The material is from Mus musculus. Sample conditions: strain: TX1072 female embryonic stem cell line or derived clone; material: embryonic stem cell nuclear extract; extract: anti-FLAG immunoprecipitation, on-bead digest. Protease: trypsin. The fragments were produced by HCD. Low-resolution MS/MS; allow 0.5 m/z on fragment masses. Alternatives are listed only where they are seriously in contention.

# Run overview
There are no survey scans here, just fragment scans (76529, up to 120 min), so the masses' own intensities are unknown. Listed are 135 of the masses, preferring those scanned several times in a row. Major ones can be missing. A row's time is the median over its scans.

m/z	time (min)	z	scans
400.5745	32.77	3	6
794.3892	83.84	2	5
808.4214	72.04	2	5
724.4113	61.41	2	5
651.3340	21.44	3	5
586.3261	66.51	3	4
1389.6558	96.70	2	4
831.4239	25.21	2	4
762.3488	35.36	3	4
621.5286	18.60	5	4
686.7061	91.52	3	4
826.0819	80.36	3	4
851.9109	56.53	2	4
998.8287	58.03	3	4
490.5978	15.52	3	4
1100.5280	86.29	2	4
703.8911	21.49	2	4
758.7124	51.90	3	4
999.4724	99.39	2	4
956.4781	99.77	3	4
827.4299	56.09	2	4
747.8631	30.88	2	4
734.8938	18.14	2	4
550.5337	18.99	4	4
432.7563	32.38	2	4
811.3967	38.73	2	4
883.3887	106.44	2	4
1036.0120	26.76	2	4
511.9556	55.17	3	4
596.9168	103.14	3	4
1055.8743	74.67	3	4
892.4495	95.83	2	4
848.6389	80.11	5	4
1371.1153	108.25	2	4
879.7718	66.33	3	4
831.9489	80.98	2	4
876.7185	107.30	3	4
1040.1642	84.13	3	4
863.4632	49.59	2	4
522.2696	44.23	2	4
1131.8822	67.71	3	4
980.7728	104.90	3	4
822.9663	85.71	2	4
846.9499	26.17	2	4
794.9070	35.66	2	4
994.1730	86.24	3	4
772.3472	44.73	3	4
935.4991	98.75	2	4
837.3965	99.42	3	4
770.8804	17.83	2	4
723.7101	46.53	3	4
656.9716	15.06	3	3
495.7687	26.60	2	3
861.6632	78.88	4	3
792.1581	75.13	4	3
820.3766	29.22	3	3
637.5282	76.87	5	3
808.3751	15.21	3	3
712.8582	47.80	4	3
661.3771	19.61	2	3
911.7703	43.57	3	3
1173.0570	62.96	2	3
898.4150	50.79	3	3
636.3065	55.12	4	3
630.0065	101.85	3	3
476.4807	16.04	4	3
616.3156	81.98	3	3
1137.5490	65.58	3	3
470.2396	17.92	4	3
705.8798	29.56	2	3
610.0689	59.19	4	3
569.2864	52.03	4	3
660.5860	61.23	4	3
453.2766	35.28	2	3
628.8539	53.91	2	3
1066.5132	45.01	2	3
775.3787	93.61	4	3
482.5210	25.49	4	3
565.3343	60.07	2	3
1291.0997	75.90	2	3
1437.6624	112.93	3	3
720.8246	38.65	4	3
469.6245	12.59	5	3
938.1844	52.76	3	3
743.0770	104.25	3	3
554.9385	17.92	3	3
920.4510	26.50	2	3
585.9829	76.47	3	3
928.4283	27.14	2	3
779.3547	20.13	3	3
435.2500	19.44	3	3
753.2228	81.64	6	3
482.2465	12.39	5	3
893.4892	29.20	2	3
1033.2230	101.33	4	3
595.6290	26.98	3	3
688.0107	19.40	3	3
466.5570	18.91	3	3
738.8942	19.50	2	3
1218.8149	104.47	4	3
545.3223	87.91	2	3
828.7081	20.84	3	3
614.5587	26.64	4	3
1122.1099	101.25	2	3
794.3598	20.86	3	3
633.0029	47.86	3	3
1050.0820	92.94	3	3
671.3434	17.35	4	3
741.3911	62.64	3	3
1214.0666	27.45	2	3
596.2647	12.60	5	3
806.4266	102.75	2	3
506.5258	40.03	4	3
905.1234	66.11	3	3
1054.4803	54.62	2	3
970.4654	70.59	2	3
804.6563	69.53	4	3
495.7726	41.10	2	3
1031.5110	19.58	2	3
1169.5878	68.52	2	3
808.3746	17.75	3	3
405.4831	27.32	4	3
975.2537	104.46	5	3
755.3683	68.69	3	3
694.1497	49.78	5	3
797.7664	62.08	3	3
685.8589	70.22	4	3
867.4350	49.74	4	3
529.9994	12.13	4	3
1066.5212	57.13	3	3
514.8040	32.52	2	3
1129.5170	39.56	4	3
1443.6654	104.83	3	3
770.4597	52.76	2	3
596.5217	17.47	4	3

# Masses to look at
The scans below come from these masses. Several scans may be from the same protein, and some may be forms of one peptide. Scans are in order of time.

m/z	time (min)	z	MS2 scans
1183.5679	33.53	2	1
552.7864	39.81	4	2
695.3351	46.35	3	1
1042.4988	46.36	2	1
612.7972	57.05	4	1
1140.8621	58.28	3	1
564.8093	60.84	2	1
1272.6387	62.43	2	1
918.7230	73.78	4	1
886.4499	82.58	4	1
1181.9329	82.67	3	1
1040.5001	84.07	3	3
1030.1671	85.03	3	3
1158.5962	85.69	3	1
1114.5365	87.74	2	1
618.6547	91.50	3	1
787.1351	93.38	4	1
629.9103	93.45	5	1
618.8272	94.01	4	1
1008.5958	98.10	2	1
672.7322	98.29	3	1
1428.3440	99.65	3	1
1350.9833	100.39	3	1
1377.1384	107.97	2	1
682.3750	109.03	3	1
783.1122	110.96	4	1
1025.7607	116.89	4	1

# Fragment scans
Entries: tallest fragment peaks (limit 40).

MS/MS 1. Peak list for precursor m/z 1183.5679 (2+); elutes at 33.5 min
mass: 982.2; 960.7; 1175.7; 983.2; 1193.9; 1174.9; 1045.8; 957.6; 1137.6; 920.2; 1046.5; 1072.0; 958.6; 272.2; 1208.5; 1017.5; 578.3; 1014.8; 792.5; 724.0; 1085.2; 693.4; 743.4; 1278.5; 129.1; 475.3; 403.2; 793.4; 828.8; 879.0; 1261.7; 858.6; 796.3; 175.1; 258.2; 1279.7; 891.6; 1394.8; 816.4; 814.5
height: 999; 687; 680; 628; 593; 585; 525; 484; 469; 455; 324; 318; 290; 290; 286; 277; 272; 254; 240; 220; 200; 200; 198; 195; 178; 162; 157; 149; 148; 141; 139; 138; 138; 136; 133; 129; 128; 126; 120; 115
Labelled peaks:
mz,ion
475.3,y4
578.3,y5 +C
693.4,y6 +D
792.5,y7 +V
1278.5,y11
1045.8,y20(2+)
982.2,b19(2+)
129.1,y1-H2O
258.2,y2-H2O
743.4,b8-H2O
814.5,b9-H2O
960.7,b10 or y18(2+)
1174.9,precursor-H2O(2+)
793.4,y7 iso1
1279.7,y11 iso1
Top hit: LYGLGTGVAQKQNEDVDCAQEK (fairly high)
Protein: CCR4-NOT transcription complex subunit 8 (Cnot8, Q9D8X5)

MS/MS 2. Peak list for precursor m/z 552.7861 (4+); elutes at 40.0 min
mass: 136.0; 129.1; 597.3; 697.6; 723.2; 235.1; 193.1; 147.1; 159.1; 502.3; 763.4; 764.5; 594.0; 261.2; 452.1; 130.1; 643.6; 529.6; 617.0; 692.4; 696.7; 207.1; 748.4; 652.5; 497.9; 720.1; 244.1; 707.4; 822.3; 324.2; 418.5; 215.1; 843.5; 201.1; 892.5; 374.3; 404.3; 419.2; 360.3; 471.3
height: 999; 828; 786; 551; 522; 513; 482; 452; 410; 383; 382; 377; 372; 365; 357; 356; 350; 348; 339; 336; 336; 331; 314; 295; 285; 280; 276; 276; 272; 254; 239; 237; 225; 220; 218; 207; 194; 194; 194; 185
Labelled peaks: -
Top hit: no peptide assigned

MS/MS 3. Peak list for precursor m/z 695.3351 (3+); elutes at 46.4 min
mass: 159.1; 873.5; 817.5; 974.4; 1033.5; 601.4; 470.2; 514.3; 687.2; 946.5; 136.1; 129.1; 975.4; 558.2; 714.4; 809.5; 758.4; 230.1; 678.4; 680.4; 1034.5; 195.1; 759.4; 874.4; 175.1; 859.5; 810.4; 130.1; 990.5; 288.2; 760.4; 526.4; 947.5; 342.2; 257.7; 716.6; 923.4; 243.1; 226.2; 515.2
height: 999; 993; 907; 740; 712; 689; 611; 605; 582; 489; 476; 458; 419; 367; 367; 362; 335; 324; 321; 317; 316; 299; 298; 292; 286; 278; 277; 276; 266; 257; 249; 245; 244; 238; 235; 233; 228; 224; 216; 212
Labelled peaks:
mz,ion
175.1,y1 +R
288.2,y2 +L
514.3,y4 +PE
257.7,y4(2+)
601.4,y5 +S
714.4,y6 +L
817.5,y7 +C
946.5,y8 +E
1033.5,y9 +S
195.1,b2 +GH
342.2,b3 +F
470.2,b4 +Q
680.4,b6 +PL
809.5,b7 +E
923.4,b8 +N
526.4,b9(2+) +Q
515.2,y4 iso1
947.5,y8 iso1
1034.5,y9 iso1
Top hit: GHFQPLENQSECLSPELR (high)
Protein: Zinc finger protein 655 (Znf655, Q9CZP3)

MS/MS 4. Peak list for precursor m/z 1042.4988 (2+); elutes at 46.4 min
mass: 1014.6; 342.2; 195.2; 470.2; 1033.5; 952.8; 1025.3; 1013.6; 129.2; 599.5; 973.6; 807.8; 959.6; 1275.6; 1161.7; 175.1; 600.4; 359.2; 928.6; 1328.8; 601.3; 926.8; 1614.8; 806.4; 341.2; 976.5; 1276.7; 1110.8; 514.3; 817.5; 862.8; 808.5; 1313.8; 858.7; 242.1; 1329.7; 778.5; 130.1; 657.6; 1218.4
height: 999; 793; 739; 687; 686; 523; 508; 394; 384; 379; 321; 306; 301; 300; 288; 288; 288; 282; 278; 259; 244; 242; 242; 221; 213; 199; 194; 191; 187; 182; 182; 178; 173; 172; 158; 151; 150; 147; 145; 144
The same neutral mass as scan 3, at another charge and at about the same time. Recurring here: scan 3's b2, b3, b4, y1, y4, y5 and y7.
Labelled peaks:
mz,ion
175.1,y1 +R
514.3,y4 +PEL
601.3,y5 +S
817.5,y7 +CL
1161.7,y10 +QSE
1275.6,y11 +N
1614.8,y14 +PLE
807.8,y14(2+)
195.2,b2 +GH
342.2,b3 +F
470.2,b4 +Q
1276.7,y11 iso1
Top hit: GHFQPLENQSECLSPELR (high)
Protein: Zinc finger protein 655 (Znf655, Q9CZP3)

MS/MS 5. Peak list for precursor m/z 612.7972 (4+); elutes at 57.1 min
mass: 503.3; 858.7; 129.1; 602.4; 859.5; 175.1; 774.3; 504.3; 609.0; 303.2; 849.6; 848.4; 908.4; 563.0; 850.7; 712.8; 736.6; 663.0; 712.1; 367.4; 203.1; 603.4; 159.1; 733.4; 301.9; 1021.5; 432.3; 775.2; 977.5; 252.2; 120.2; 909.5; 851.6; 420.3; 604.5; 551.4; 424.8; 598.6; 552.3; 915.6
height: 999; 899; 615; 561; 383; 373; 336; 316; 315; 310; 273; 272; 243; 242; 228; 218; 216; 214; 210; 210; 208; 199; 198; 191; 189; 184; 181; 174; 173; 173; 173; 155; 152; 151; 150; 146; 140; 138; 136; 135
Labelled peaks:
mz,ion
175.1,y1 +R
609.0,y10(2+)
203.1,a2
Top hit: TESPCPDEADDALPRVPEPRPR isolated at M+1 (low)
Protein: ATP-dependent DNA helicase Q4 (Recql4, Q75NR7), if the peptide is right

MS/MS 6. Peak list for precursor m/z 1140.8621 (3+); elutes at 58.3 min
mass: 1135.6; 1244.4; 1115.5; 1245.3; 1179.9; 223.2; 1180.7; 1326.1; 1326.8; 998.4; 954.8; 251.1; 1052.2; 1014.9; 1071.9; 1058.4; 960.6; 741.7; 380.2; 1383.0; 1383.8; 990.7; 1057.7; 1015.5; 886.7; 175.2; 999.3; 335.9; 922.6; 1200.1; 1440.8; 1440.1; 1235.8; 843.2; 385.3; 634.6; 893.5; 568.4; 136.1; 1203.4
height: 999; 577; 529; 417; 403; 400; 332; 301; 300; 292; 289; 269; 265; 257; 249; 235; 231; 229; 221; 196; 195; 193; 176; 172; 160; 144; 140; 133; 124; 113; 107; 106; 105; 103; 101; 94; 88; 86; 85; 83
Labelled peaks:
mz,ion
175.2,y1 +R
335.9,y5(2+)
385.3,y6(2+) +V
634.6,y10(2+)
741.7,y12(2+) +LT
954.8,y16(2+)
998.4,y17(2+) +S
1071.9,y18(2+) +F
1115.5,y19(2+) +S
1179.9,y20(2+) +E
1244.4,y21(2+) +E
1326.1,y22(2+) +Y
1383.0,y23(2+) +N
1440.1,y24(2+) +N
1014.9,y25(3+) +Y
1057.7,y26(3+) +E
251.1,b2 +SY
380.2,b3 +E
1326.8,b22(2+)
223.2,a2
136.1,imm Y
Top hit: SYEYNNYEESFSHSSDLTLQQEVPIRER (high)
Protein: Zinc finger protein 655 (Znf655, Q9CZP3)

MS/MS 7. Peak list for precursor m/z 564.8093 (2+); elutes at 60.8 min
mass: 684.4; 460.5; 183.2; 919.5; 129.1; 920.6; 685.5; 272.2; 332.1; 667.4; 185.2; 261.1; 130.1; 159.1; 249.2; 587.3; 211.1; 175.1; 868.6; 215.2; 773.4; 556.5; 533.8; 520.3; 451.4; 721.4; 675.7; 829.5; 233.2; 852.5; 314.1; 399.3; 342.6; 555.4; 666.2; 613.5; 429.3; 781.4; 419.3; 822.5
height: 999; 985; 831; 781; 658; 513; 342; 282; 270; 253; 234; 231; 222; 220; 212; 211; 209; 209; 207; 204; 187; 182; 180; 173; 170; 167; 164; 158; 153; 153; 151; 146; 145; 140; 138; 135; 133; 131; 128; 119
Labelled peaks:
mz,ion
175.1,y1 +R
587.3,y5
684.4,y6 +P
399.3,y7(2+) +I
868.6,y8 +A
261.1,b2 +EM
332.1,b3 +A
667.4,y6-NH3
314.1,b3-H2O
233.2,a2
685.5,y6 iso1
Top hit: EMAIPVLEAR (medium)
Protein: Delta-1-pyrroline-5-carboxylate synthase (Aldh18a1, Q9Z110), if the peptide is right

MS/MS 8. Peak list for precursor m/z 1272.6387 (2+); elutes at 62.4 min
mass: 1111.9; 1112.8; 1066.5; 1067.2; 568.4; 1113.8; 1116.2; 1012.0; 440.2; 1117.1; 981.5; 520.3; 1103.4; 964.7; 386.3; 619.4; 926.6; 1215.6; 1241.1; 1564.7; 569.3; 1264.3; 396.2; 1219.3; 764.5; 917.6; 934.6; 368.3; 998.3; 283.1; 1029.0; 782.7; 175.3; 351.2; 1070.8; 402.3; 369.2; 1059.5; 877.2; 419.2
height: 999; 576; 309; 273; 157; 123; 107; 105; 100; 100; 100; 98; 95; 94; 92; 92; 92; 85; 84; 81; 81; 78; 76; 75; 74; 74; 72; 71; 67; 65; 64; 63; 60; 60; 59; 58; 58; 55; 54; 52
Labelled peaks:
mz,ion
419.2,y4
520.3,y5 +T
619.4,y6 +V
934.6,y9 +SEV
1066.5,y22(2+)
981.5,b11
402.3,y4-NH3
917.6,y9-NH3
396.2,b5-H2O
764.5,b9-H2O
964.7,b11-NH3
386.3,a5
Top hit: GIGSVPASLAQPEATCGASEVVTSGQK (fairly high)
Protein: Centrosomal protein of 120 kDa (Cep120, Q7TSG1)

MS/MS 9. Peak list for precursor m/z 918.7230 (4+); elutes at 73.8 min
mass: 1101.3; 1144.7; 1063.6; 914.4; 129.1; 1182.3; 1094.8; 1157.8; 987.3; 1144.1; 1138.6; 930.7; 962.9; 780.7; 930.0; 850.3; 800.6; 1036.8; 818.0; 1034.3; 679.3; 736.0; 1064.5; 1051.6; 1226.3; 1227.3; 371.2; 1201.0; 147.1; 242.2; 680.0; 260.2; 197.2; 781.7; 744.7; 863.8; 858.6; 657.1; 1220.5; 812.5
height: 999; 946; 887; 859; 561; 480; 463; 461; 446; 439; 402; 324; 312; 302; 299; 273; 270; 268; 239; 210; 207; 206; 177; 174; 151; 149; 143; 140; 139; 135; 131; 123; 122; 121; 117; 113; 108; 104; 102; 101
Labelled peaks:
mz,ion
147.1,y1 +K
260.2,y2 +L
780.7,y14(2+)
930.0,y17(2+) +PSD
987.3,y18(2+) +N
1036.8,y19(2+) +V
1101.3,y20(2+) +E
1157.8,y21(2+) +L
1226.3,y22(2+) +H
818.0,y22(3+)
962.9,y26(3+)
1034.3,y28(3+) +TI
1063.6,y29(3+) +S
1144.1,y31(3+) +EI
242.2,b2 +KI
371.2,b3 +E
1220.5,b11
679.3,b12(2+) +H
736.0,b13(2+) +L
800.6,b14(2+) +E
850.3,b15(2+) +V
1051.6,b29(3+)
129.1,y1-H2O
Top hit: KIEISTIASNYHLEVNPSDAGNSDRVVIQEMLK isolated at M+1 (low); KIEISTIASNYHLEVN(deam)PSDAGNSDRVVIQEMLK (very low); KIEISTIASNYHLEVNPSDAGNSDRVVIQ(deam)EMLK (very low)
Protein: Replication factor C subunit 3 (Rfc3, Q8R323), if the peptide is right

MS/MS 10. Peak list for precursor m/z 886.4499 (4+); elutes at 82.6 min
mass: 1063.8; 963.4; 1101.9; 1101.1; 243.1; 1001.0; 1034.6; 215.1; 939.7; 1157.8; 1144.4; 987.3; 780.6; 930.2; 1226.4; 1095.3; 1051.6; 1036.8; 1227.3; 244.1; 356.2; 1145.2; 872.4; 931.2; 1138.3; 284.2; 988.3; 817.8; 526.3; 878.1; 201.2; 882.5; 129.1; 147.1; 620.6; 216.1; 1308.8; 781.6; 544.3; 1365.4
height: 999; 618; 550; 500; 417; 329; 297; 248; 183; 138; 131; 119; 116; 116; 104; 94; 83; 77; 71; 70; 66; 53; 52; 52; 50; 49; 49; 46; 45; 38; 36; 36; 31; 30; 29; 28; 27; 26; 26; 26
Labelled peaks:
mz,ion
147.1,y1 +K
780.6,y14(2+)
930.2,y17(2+) +PSD
620.6,y17(3+)
987.3,y18(2+) +N
1036.8,y19(2+) +V
1157.8,y21(2+) +LE
1226.4,y22(2+) +H
817.8,y22(3+)
1001.0,y27(3+)
1034.6,y28(3+) +T
1144.4,y31(3+) +EIS
243.1,b2 +IE
356.2,b3 +I
544.3,b5 +ST
1051.6,b29(3+)
129.1,y1-H2O
526.3,b5-H2O
882.5,b16-H2O(2+)
215.1,a2
1095.3,b30(3+) or y30-H2O(3+)
1101.1,y20(2+) or y30(3+)
Top hit: IEISTIASNYHLEVNPSDAGNSDRVVIQEMLK (high)
Protein: Replication factor C subunit 3 (Rfc3, Q8R323)

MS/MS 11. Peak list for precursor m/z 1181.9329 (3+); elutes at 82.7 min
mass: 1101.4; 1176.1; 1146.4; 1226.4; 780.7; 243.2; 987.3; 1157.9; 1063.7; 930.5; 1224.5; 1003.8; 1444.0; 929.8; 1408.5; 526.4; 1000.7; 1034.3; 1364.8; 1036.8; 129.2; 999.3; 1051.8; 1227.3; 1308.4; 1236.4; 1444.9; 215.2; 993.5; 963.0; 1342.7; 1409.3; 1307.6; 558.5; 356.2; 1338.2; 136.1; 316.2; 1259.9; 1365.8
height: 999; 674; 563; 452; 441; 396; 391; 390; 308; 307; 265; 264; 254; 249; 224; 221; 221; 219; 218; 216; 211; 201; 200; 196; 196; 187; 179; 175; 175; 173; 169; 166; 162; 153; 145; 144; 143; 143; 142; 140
Labelled peaks:
mz,ion
558.5,y9(2+)
780.7,y14(2+)
929.8,y17(2+) +PSD
987.3,y18(2+) +N
1036.8,y19(2+) +V
1101.4,y20(2+) +E
1157.9,y21(2+) +L
1226.4,y22(2+) +H
1307.6,y23(2+) +Y
1364.8,y24(2+) +N
1408.5,y25(2+) +S
1444.0,y26(2+) +A
963.0,y26(3+)
1000.7,y27(3+) +I
1034.3,y28(3+) +T
243.2,b2 +IE
356.2,b3 +I
1342.7,b12
1051.8,b29(3+)
129.2,y1-H2O
526.4,b5-H2O
215.2,a2
136.1,imm Y
Top hit: IEISTIASNYHLEVNPSDAGNSDRVVIQEMLK isolated at M+1 (low); IEISTIASNYHLEVNPSDAGNSDRVVIQ(deam)EMLK (very low); IEISTIASNYHLEVNPSDAGN(deam)SDRVVIQEMLK (very low)
Protein: Replication factor C subunit 3 (Rfc3, Q8R323), if the peptide is right

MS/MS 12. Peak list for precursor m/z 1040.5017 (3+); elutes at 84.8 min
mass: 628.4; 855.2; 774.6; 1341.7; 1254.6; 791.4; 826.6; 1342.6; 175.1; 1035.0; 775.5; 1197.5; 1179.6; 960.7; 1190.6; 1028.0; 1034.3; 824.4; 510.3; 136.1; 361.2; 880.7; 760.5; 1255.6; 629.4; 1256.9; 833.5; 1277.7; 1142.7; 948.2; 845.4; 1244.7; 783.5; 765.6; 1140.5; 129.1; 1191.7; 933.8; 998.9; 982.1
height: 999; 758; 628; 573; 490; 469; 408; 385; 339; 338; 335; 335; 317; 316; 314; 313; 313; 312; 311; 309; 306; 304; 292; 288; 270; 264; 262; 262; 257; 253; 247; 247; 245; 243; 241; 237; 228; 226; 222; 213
Labelled peaks:
mz,ion
175.1,y1 +R
361.2,y3 +AD
628.4,y6 +PGI
791.4,y7 +Y
1140.5,y10 +TTM(ox)
1197.5,y11 +G
1254.6,y12 +G
1341.7,y13 +S
833.5,b14(2+)
933.8,b16(2+) +LS
1179.6,y11-H2O
824.4,b14-H2O(2+)
136.1,imm Y
629.4,y6 iso1
1255.6,y12 iso1
1342.6,y13 iso1
Top hit: C(diox)DIDIRKDLYANNVLSGGTTM(ox)YPGIADR (very low)
Protein: Actin, alpha cardiac muscle 1 (Actc1, P68033) (or a close relative), if the peptide is right

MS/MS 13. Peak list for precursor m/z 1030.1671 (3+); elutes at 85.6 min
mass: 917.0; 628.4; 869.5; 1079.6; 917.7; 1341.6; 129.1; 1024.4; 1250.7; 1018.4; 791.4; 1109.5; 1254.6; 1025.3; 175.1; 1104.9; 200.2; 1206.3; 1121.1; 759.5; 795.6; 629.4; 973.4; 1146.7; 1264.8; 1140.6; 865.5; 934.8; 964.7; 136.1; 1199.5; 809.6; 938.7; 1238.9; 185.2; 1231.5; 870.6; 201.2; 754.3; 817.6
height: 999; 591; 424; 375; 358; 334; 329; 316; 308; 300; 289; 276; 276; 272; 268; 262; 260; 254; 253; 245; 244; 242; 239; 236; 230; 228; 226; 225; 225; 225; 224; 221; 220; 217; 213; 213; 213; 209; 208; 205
Labelled peaks:
mz,ion
175.1,y1 +R
628.4,y6
791.4,y7 +Y
1140.6,y10 +TTM(ox)
1254.6,y12 +GG
1341.6,y13 +S
1264.8,y23(2+)
817.6,b14(2+)
917.7,b16(2+) +LS
136.1,imm Y
629.4,y6 iso1
Top hit: CDIDIRKDLYANNVLSGGTTM(ox)YPGIADR isolated at M+1 (fairly high)
Protein: Actin, alpha cardiac muscle 1 (Actc1, P68033) (or a close relative)

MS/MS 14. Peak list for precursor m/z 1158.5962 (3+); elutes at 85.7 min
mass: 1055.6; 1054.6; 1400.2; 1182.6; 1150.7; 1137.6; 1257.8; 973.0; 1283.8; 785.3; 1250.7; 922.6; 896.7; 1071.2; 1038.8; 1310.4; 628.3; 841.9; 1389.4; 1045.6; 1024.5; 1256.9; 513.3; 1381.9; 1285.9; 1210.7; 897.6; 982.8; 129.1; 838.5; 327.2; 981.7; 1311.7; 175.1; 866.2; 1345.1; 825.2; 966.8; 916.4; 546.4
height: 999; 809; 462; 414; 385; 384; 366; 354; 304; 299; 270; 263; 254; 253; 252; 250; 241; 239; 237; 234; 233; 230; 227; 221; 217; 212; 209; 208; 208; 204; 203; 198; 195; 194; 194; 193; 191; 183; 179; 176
Labelled peaks:
mz,ion
546.4,y5
1054.6,y10
1381.9,y13 +AQQ
896.7,y17(2+)
327.2,b3 +VNI
513.3,b5 +AD
838.5,b8 +PDI
841.9,b16(2+)
1210.7,b23(2+)
129.1,y1-H2O
981.7,b19-H2O(2+)
1285.9,b25-H2O(2+)
1137.6,b22-H2O(2+) or y22-H2O(2+)
1182.6,b11 or y11
Top hit: VNIADPDIQSEVSVQSPEAIAQQPAQVLSQSPK (fairly high)
Protein: ATP-dependent DNA helicase Q4 (Recql4, Q75NR7)

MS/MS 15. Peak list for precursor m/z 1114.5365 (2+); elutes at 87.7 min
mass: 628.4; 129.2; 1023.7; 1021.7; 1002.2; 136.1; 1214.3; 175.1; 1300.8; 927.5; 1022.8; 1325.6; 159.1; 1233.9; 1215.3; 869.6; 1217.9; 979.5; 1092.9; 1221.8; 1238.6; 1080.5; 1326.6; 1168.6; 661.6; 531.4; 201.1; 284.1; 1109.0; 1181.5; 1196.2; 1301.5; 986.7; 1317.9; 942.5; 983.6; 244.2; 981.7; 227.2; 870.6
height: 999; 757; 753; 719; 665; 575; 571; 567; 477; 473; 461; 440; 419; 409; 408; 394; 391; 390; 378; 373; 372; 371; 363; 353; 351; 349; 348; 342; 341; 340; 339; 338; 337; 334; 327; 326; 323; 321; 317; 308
Labelled peaks:
mz,ion
175.1,y1 +R
531.4,y5
628.4,y6 +P
1181.5,y11
1238.6,y12 +G
1325.6,y13 +S
201.1,a2
136.1,imm Y
1326.6,y13 iso1
Top hit: DLYANNVLSGGTTMYPGIADR (fairly high)
Protein: Actin, alpha cardiac muscle 1 (Actc1, P68033) (or a close relative)

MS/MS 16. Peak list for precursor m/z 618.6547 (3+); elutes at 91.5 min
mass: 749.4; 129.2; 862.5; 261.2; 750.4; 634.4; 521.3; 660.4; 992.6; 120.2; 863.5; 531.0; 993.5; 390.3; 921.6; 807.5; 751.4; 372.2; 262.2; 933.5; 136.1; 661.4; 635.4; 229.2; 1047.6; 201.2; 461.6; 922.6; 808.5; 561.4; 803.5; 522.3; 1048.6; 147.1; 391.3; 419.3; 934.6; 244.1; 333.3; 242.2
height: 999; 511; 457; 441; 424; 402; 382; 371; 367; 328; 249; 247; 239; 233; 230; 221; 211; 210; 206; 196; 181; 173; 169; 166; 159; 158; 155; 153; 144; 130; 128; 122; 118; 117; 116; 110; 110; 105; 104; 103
Labelled peaks:
mz,ion
147.1,y1 +K
261.2,y2 +N
390.3,y3 +E
521.3,y4 +M
634.4,y5 +L
749.4,y6 +D
862.5,y7 +L
933.5,y8 +A
1047.6,y9 +N
242.2,b2 +LK
561.4,b5 +GFD
660.4,b6 +V
807.5,b7 +F
921.6,b8 +N
461.6,b8(2+)
992.6,b9 +A
129.2,y1-H2O
244.1,y2-NH3
372.2,y3-H2O
120.2,imm F
522.3,y4 iso1
635.4,y5 iso1
661.4,b6 iso1
750.4,y6 iso1
808.5,b7 iso1
863.5,y7 iso1
922.6,b8 iso1
934.6,y8 iso1
993.5,b9 iso1
1048.6,y9 iso1
Top hit: LKGFDVFNALDLMENK (high)
Protein: Glycylpeptide N-tetradecanoyltransferase 2 (Nmt2, O70311)

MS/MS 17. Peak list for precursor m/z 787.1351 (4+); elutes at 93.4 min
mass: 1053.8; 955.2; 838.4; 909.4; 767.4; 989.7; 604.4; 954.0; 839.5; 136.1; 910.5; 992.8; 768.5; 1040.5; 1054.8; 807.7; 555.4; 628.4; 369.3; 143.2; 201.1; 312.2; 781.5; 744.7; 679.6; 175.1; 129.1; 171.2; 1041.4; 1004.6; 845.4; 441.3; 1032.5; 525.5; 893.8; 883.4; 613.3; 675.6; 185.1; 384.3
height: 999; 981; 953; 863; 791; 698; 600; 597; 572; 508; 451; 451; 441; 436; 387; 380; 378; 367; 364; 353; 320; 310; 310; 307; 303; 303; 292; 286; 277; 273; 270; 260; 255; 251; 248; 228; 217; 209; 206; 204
Labelled peaks:
mz,ion
175.1,y1 +R
312.2,y2 +H
441.3,y3 +E
604.4,y4 +Y
767.4,y5 +Y
384.3,y5(2+)
838.4,y6 +A
909.4,y7 +A
1040.5,y8 +M
883.4,y15(2+)
807.7,y21(3+)
955.2,y25(3+)
992.8,y26(3+) +L
171.2,b2 +GL
613.3,b6
954.0,b18(2+)
989.7,b19(2+) +A
1053.8,b20(2+) +Q
143.2,a2
845.4,y22(3+) or b8-H2O
136.1,imm Y
768.5,y5 iso1
839.5,y6 iso1
910.5,y7 iso1
1041.4,y8 iso1
Top hit: GLLSELLHNCDGQLKGEVAQMAAYYEHR (high)
Protein: Replication factor C subunit 3 (Rfc3, Q8R323)

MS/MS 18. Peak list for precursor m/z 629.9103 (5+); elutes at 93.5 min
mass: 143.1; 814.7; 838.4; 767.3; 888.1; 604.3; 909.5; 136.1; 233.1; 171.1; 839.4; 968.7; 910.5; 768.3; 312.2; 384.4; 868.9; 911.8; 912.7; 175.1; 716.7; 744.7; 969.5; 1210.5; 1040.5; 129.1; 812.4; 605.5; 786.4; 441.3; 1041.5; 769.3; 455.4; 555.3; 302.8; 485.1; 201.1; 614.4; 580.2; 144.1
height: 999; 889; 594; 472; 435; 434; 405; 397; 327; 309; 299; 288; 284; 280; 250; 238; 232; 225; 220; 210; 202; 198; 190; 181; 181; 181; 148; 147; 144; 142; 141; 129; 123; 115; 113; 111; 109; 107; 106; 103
The same neutral mass as scan 17, in a different charge state and at about the same time. Recurring here: that scan's y2, y3, y4, y5, y5(2+), y6, y7 and y8.
Labelled peaks:
mz,ion
175.1,y1 +R
312.2,y2 +H
441.3,y3 +E
604.3,y4 +Y
302.8,y4(2+)
767.3,y5 +Y
384.4,y5(2+)
838.4,y6 +A
909.5,y7 +A
455.4,y7(2+)
1040.5,y8 +M
1210.5,y21(2+)
171.1,b2 +GL
143.1,a2
136.1,imm Y
768.3,y5 iso1
839.4,y6 iso1
910.5,y7 iso1
1041.5,y8 iso1
Top hit: GLLSELLHNCDGQLKGEVAQMAAYYEHR (fairly high)
Protein: Replication factor C subunit 3 (Rfc3, Q8R323)

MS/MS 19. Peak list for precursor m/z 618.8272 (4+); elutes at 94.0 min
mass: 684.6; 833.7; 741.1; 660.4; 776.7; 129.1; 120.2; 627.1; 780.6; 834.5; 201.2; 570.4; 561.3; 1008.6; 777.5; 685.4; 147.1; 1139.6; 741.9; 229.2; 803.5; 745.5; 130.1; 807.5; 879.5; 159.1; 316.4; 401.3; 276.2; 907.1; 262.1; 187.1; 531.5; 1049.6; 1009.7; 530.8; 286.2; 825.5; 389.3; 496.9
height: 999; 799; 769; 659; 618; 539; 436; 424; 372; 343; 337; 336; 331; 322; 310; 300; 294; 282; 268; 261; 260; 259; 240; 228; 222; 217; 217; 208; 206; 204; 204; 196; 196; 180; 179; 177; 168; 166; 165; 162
Compared with scan 16, the neutral mass is about 618.34 Da heavier. Shared peaks include scan 16's b5, b6, b7 and y1. Moved by the same mass: scan 16's y2 to 879.5 (y7 here), y3 to 1008.6 (y8 here), y4 to 1139.6 (y9 here).
Labelled peaks:
mz,ion
147.1,y1 +K
276.2,y2 +E
389.3,y3 +L
879.5,y7
1008.6,y8 +E
1139.6,y9 +M
570.4,y9(2+)
627.1,y10(2+) +L
684.6,y11(2+) +D
741.1,y12(2+) +L
776.7,y13(2+) +A
833.7,y14(2+) +N
907.1,y15(2+) +F
561.3,b5
660.4,b6 +V
807.5,b7 +F
496.9,b9(2+) +NA
129.1,y1-H2O
120.2,imm F
1009.7,y8 iso1
Top hit: LKGFDVFNALDLMENKTFLEK (high)
Protein: Glycylpeptide N-tetradecanoyltransferase 2 (Nmt2, O70311)

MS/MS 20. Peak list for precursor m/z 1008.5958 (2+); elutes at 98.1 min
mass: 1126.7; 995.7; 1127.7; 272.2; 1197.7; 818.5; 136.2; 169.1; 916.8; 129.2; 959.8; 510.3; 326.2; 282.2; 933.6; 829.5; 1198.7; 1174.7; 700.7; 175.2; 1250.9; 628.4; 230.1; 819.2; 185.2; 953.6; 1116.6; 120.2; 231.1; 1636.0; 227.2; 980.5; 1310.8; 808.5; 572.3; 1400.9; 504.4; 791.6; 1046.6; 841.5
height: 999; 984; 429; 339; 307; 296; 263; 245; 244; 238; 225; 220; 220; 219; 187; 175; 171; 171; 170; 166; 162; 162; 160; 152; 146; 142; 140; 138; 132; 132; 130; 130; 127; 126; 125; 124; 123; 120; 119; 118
Labelled peaks:
mz,ion
175.2,y1 +R
829.5,y8
1126.7,y11 +PTV
1197.7,y12 +A
1310.8,y13 +L
1636.0,y16 +PLD
818.5,y16(2+)
916.8,y18(2+) +PV
185.2,b2 +LA
282.2,b3 +P
791.6,a8
1127.7,y11 iso1
1198.7,y12 iso1
Top hit: LAPVPLDLAPTVGVSVALQR (fairly high)
Protein: Centrosomal protein of 120 kDa (Cep120, Q7TSG1)

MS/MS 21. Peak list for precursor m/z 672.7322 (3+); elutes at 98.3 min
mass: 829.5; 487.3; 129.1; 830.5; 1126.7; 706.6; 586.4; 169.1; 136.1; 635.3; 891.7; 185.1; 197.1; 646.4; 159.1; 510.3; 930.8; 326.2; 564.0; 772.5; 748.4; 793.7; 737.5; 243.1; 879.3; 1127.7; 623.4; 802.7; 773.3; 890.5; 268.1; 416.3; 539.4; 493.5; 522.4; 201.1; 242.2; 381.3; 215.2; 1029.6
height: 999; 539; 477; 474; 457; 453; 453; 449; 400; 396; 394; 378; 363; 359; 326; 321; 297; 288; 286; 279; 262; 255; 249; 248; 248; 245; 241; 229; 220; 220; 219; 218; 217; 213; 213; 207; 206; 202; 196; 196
Same neutral mass as scan 20, at another charge and at about the same time. Recurring here: that scan's b2, y8 and y11.
Labelled peaks:
mz,ion
416.3,y3 +LQR
487.3,y4 +A
586.4,y5 +V
772.5,y7 +VS
829.5,y8 +G
1029.6,y10 +TV
1126.7,y11 +P
564.0,y11(2+)
185.1,b2 +LA
381.3,b4 +PV
706.6,b7 +PLD
890.5,b9 +LA
830.5,y8 iso1
1127.7,y11 iso1
Top hit: LAPVPLDLAPTVGVSVALQR (high)
Protein: Centrosomal protein of 120 kDa (Cep120, Q7TSG1)

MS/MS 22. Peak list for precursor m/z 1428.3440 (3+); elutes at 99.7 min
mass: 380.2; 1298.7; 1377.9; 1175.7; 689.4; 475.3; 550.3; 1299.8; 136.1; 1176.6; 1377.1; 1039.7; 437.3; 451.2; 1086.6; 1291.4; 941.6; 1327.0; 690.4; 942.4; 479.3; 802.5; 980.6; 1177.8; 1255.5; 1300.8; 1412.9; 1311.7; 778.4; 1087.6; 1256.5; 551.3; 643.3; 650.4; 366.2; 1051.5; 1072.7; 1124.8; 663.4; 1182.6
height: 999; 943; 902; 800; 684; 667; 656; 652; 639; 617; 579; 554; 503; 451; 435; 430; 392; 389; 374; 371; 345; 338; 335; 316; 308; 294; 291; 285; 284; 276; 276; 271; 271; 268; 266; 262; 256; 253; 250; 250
Labelled peaks:
mz,ion
475.3,y4
689.4,y6 +TI
802.5,y7 +I
1086.6,y10 +GQV
1298.7,y12 +PD
1124.8,y20(2+)
1255.5,y23(2+) +SSS
1377.1,y26(2+) +TAA
380.2,b3 +LCY
479.3,b4 +V
550.3,b5 +A
663.4,b6 +L
778.4,b7 +D
451.2,y8(2+) or a4
136.1,imm Y
551.3,b5 iso1
690.4,y6 iso1
1087.6,y10 iso1
1299.8,y12 iso1
Top hit: LCYVALDFENEM(diox)ATAASSSSLEKSYELPDGQVITIGNER (very low)
Protein: Actin, alpha cardiac muscle 1 (Actc1, P68033) (or a close relative), if the peptide is right

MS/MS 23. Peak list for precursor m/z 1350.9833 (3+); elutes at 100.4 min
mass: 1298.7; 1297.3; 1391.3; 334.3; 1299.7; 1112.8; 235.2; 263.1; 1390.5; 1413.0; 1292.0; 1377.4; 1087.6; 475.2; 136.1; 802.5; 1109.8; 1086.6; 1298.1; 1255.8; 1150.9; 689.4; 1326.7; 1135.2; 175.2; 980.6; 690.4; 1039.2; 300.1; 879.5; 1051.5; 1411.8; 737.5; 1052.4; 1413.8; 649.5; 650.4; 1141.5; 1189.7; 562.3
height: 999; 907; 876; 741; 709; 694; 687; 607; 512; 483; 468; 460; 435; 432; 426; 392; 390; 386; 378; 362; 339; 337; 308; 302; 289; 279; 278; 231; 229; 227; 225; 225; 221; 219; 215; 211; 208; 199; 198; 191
Labelled peaks:
mz,ion
175.2,y1 +R
475.2,y4 +GNE
689.4,y6 +TI
802.5,y7 +I
1086.6,y10 +GQV
1298.7,y12 +PD
1411.8,y13 +L
1326.7,y25(2+)
263.1,b2 +YV
334.3,b3 +A
562.3,b5 +LD
1377.4,b25(2+)
235.2,a2
136.1,imm Y
1299.7,y12 iso1
Top hit: YVALDFENEM(ox)ATAASSSSLEKSYELPDGQVITIGNER (fairly high)
Protein: Actin, alpha cardiac muscle 1 (Actc1, P68033) (or a close relative)

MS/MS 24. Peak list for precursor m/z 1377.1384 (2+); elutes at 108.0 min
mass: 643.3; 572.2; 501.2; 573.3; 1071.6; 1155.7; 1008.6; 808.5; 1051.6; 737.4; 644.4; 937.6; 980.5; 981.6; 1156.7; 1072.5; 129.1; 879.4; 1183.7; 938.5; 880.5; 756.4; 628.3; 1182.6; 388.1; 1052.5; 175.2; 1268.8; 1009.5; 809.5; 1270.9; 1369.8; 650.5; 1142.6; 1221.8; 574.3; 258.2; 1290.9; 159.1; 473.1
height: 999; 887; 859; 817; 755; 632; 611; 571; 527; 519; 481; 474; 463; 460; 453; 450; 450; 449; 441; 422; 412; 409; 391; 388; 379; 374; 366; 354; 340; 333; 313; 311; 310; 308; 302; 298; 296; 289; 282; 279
Labelled peaks:
mz,ion
650.5,y6
737.4,y7 +S
808.5,y8 +A
879.4,y9 +A
980.5,y10 +T
1051.6,y11 +A
258.2,b2 +EK
1182.6,b10
937.6,b16(2+)
129.1,y1-H2O
809.5,y8 iso1
1052.5,y11 iso1
Top hit: EKLCYVALDFENEM(ox)ATAASSSSLEK isolated at M+1 (medium)
Protein: Actin, alpha cardiac muscle 1 (Actc1, P68033) (or a close relative), if the peptide is right

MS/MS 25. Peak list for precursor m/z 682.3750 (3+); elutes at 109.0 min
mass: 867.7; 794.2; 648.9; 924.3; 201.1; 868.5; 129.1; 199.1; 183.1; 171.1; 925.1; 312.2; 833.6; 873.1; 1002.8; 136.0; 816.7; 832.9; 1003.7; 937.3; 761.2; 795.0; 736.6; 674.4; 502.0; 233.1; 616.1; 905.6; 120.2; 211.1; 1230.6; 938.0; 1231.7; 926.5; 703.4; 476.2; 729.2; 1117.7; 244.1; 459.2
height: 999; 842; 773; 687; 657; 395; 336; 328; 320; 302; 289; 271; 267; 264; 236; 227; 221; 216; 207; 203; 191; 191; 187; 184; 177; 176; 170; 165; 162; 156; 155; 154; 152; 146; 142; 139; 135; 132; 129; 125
Labelled peaks:
mz,ion
1002.8,y8
502.0,y8(2+)
1117.7,y9 +D
1230.6,y10 +I
616.1,y10(2+)
736.6,y12(2+) +QI
794.2,y13(2+) +D
867.7,y14(2+) +F
924.3,y15(2+) +L
648.9,y16(3+) +P
199.1,b2 +TP
312.2,b3 +L
459.2,b4 +F
129.1,y1-H2O
171.1,a2
674.4,a6
120.2,imm F
Top hit: TPLFDQIIDMLRVEQVK (fairly high)
Protein: Delta-1-pyrroline-5-carboxylate synthase (Aldh18a1, Q9Z110)

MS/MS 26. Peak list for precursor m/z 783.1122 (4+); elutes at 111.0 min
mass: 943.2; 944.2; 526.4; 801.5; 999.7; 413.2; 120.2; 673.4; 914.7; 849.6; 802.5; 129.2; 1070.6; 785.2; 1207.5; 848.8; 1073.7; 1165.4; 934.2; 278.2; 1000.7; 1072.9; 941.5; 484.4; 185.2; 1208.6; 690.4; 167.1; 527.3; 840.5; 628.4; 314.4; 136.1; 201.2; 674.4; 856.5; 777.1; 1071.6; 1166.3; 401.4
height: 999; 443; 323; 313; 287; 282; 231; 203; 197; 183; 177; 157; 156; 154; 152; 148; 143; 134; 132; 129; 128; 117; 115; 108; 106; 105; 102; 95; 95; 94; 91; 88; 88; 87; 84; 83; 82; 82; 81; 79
Labelled peaks:
mz,ion
278.2,y2 +MK
856.5,y7
914.7,y16(2+)
943.2,y17(2+) +G
999.7,y18(2+) +I
1072.9,y19(2+) +F
1165.4,y21(2+) +PS
201.2,b2 +CP
413.2,b4 +E(-h2o)T
526.4,b5 +L
673.4,b6 +F
801.5,b7 +Q
401.4,b7(2+)
129.2,y1-H2O
120.2,imm F
136.1,imm Y
527.3,b5 iso1
674.4,b6 iso1
802.5,b7 iso1
Top hit: CPE(-h2o)TLFQPSFIGM(ox)ESAGIHETTYNSIMK (very low)
Protein: Actin, alpha cardiac muscle 1 (Actc1, P68033) (or a close relative), if the peptide is right

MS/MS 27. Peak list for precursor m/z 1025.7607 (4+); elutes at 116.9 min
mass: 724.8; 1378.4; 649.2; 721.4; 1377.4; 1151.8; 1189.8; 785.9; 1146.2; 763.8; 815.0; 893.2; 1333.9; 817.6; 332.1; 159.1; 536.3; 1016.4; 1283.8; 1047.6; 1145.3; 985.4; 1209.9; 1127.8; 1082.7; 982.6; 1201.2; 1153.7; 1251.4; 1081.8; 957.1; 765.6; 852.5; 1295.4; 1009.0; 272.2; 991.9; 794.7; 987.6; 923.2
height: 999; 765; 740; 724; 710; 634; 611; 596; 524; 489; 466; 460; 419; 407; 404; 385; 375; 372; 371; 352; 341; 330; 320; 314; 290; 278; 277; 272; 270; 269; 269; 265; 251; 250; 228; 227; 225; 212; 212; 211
Labelled peaks:
mz,ion
765.6,y7
852.5,y8 +S
923.2,y16(2+)
1016.4,y17(2+) +W
1081.8,y18(2+) +M
721.4,y18(3+)
1209.9,y20(2+) +QQ
1333.9,y22(2+) +TF
1377.4,y23(2+) +S
985.4,y25(3+) +SL
1009.0,y26(3+) +A
1251.4,y33(3+)
536.3,b4
649.2,b5 +I
332.1,b3-H2O
159.1,imm W
Top hit: YSVWIGGSILASLSTFQQMWISKQEYDESGPSIVHR (fairly high)
Protein: Actin, cytoplasmic 1 (Actb, P60710) (or a close relative)

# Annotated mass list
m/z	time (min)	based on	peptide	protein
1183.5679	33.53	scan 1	LYGLGTGVAQKQNEDVDCAQEK	Cnot8
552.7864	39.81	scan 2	not assigned	-
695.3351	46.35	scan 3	GHFQPLENQSECLSPELR	Znf655
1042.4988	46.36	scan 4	GHFQPLENQSECLSPELR	Znf655
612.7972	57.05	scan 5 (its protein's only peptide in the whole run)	TESPCPDEADDALPRVPEPRPR isolated at M+1 (only a guess)	Recql4, if the peptide is right (rests on one peptide)
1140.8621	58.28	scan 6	SYEYNNYEESFSHSSDLTLQQEVPIRER	Znf655
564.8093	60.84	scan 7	EMAIPVLEAR (uncertain)	Aldh18a1, if the peptide is right
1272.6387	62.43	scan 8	GIGSVPASLAQPEATCGASEVVTSGQK	Cep120
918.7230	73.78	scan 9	KIEISTIASNYHLEVNPSDAGNSDRVVIQEMLK isolated at M+1 (uncertain)	Rfc3, if the peptide is right
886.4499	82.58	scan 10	IEISTIASNYHLEVNPSDAGNSDRVVIQEMLK	Rfc3
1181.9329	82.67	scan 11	IEISTIASNYHLEVNPSDAGNSDRVVIQEMLK isolated at M+1 (uncertain)	Rfc3, if the peptide is right
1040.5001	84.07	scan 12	C(diox)DIDIRKDLYANNVLSGGTTM(ox)YPGIADR (only a guess)	Actc1 (or a close relative), if the peptide is right
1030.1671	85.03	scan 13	CDIDIRKDLYANNVLSGGTTM(ox)YPGIADR isolated at M+1	Actc1 (or a close relative)
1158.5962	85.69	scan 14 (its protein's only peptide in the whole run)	VNIADPDIQSEVSVQSPEAIAQQPAQVLSQSPK	Recql4 (rests on one peptide)
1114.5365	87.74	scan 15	DLYANNVLSGGTTMYPGIADR	Actc1 (or a close relative)
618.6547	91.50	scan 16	LKGFDVFNALDLMENK	Nmt2
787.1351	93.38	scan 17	GLLSELLHNCDGQLKGEVAQMAAYYEHR	Rfc3
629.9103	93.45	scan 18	GLLSELLHNCDGQLKGEVAQMAAYYEHR	Rfc3
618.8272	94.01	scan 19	LKGFDVFNALDLMENKTFLEK	Nmt2
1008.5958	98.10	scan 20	LAPVPLDLAPTVGVSVALQR	Cep120
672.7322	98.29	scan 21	LAPVPLDLAPTVGVSVALQR	Cep120
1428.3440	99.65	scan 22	LCYVALDFENEM(diox)ATAASSSSLEKSYELPDGQVITIGNER (only a guess)	Actc1 (or a close relative), if the peptide is right
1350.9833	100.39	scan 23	YVALDFENEM(ox)ATAASSSSLEKSYELPDGQVITIGNER	Actc1 (or a close relative)
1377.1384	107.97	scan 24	EKLCYVALDFENEM(ox)ATAASSSSLEK isolated at M+1 (uncertain)	Actc1 (or a close relative), if the peptide is right
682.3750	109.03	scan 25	TPLFDQIIDMLRVEQVK	Aldh18a1
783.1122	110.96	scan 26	CPE(-h2o)TLFQPSFIGM(ox)ESAGIHETTYNSIMK (only a guess)	Actc1 (or a close relative), if the peptide is right
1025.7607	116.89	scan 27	YSVWIGGSILASLSTFQQMWISKQEYDESGPSIVHR	Actb (or a close relative)

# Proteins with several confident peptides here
- Scans 3, 4 and 6: 2 peptides of Zinc finger protein 655 (Znf655, Q9CZP3). These scans cover residues 15-32 and 466-493 of its 541 residues.
- Scans 8, 20 and 21: 2 peptides of Centrosomal protein of 120 kDa (Cep120, Q7TSG1). These scans cover residues 321-340 and 421-447 of its 988 residues.
- Scans 10, 17 and 18: 2 peptides of Replication factor C subunit 3 (Rfc3, Q8R323). These scans cover residues 82-113 and 294-321 of its 356 residues. Scans 9 and 11 may belong here too.
- Scans 13, 15 and 23: 3 peptides of Actin, alpha cardiac muscle 1 (Actc1, P68033). These scans cover residues 220-256 and 287-314 of its 377 residues. Each could also come from a close relative. Scans 12, 22, 24 and 26 may belong here too.
- Scans 16 and 19: 2 peptides of Glycylpeptide N-tetradecanoyltransferase 2 (Nmt2, O70311). These scans cover residues 477-497 of its 529 residues.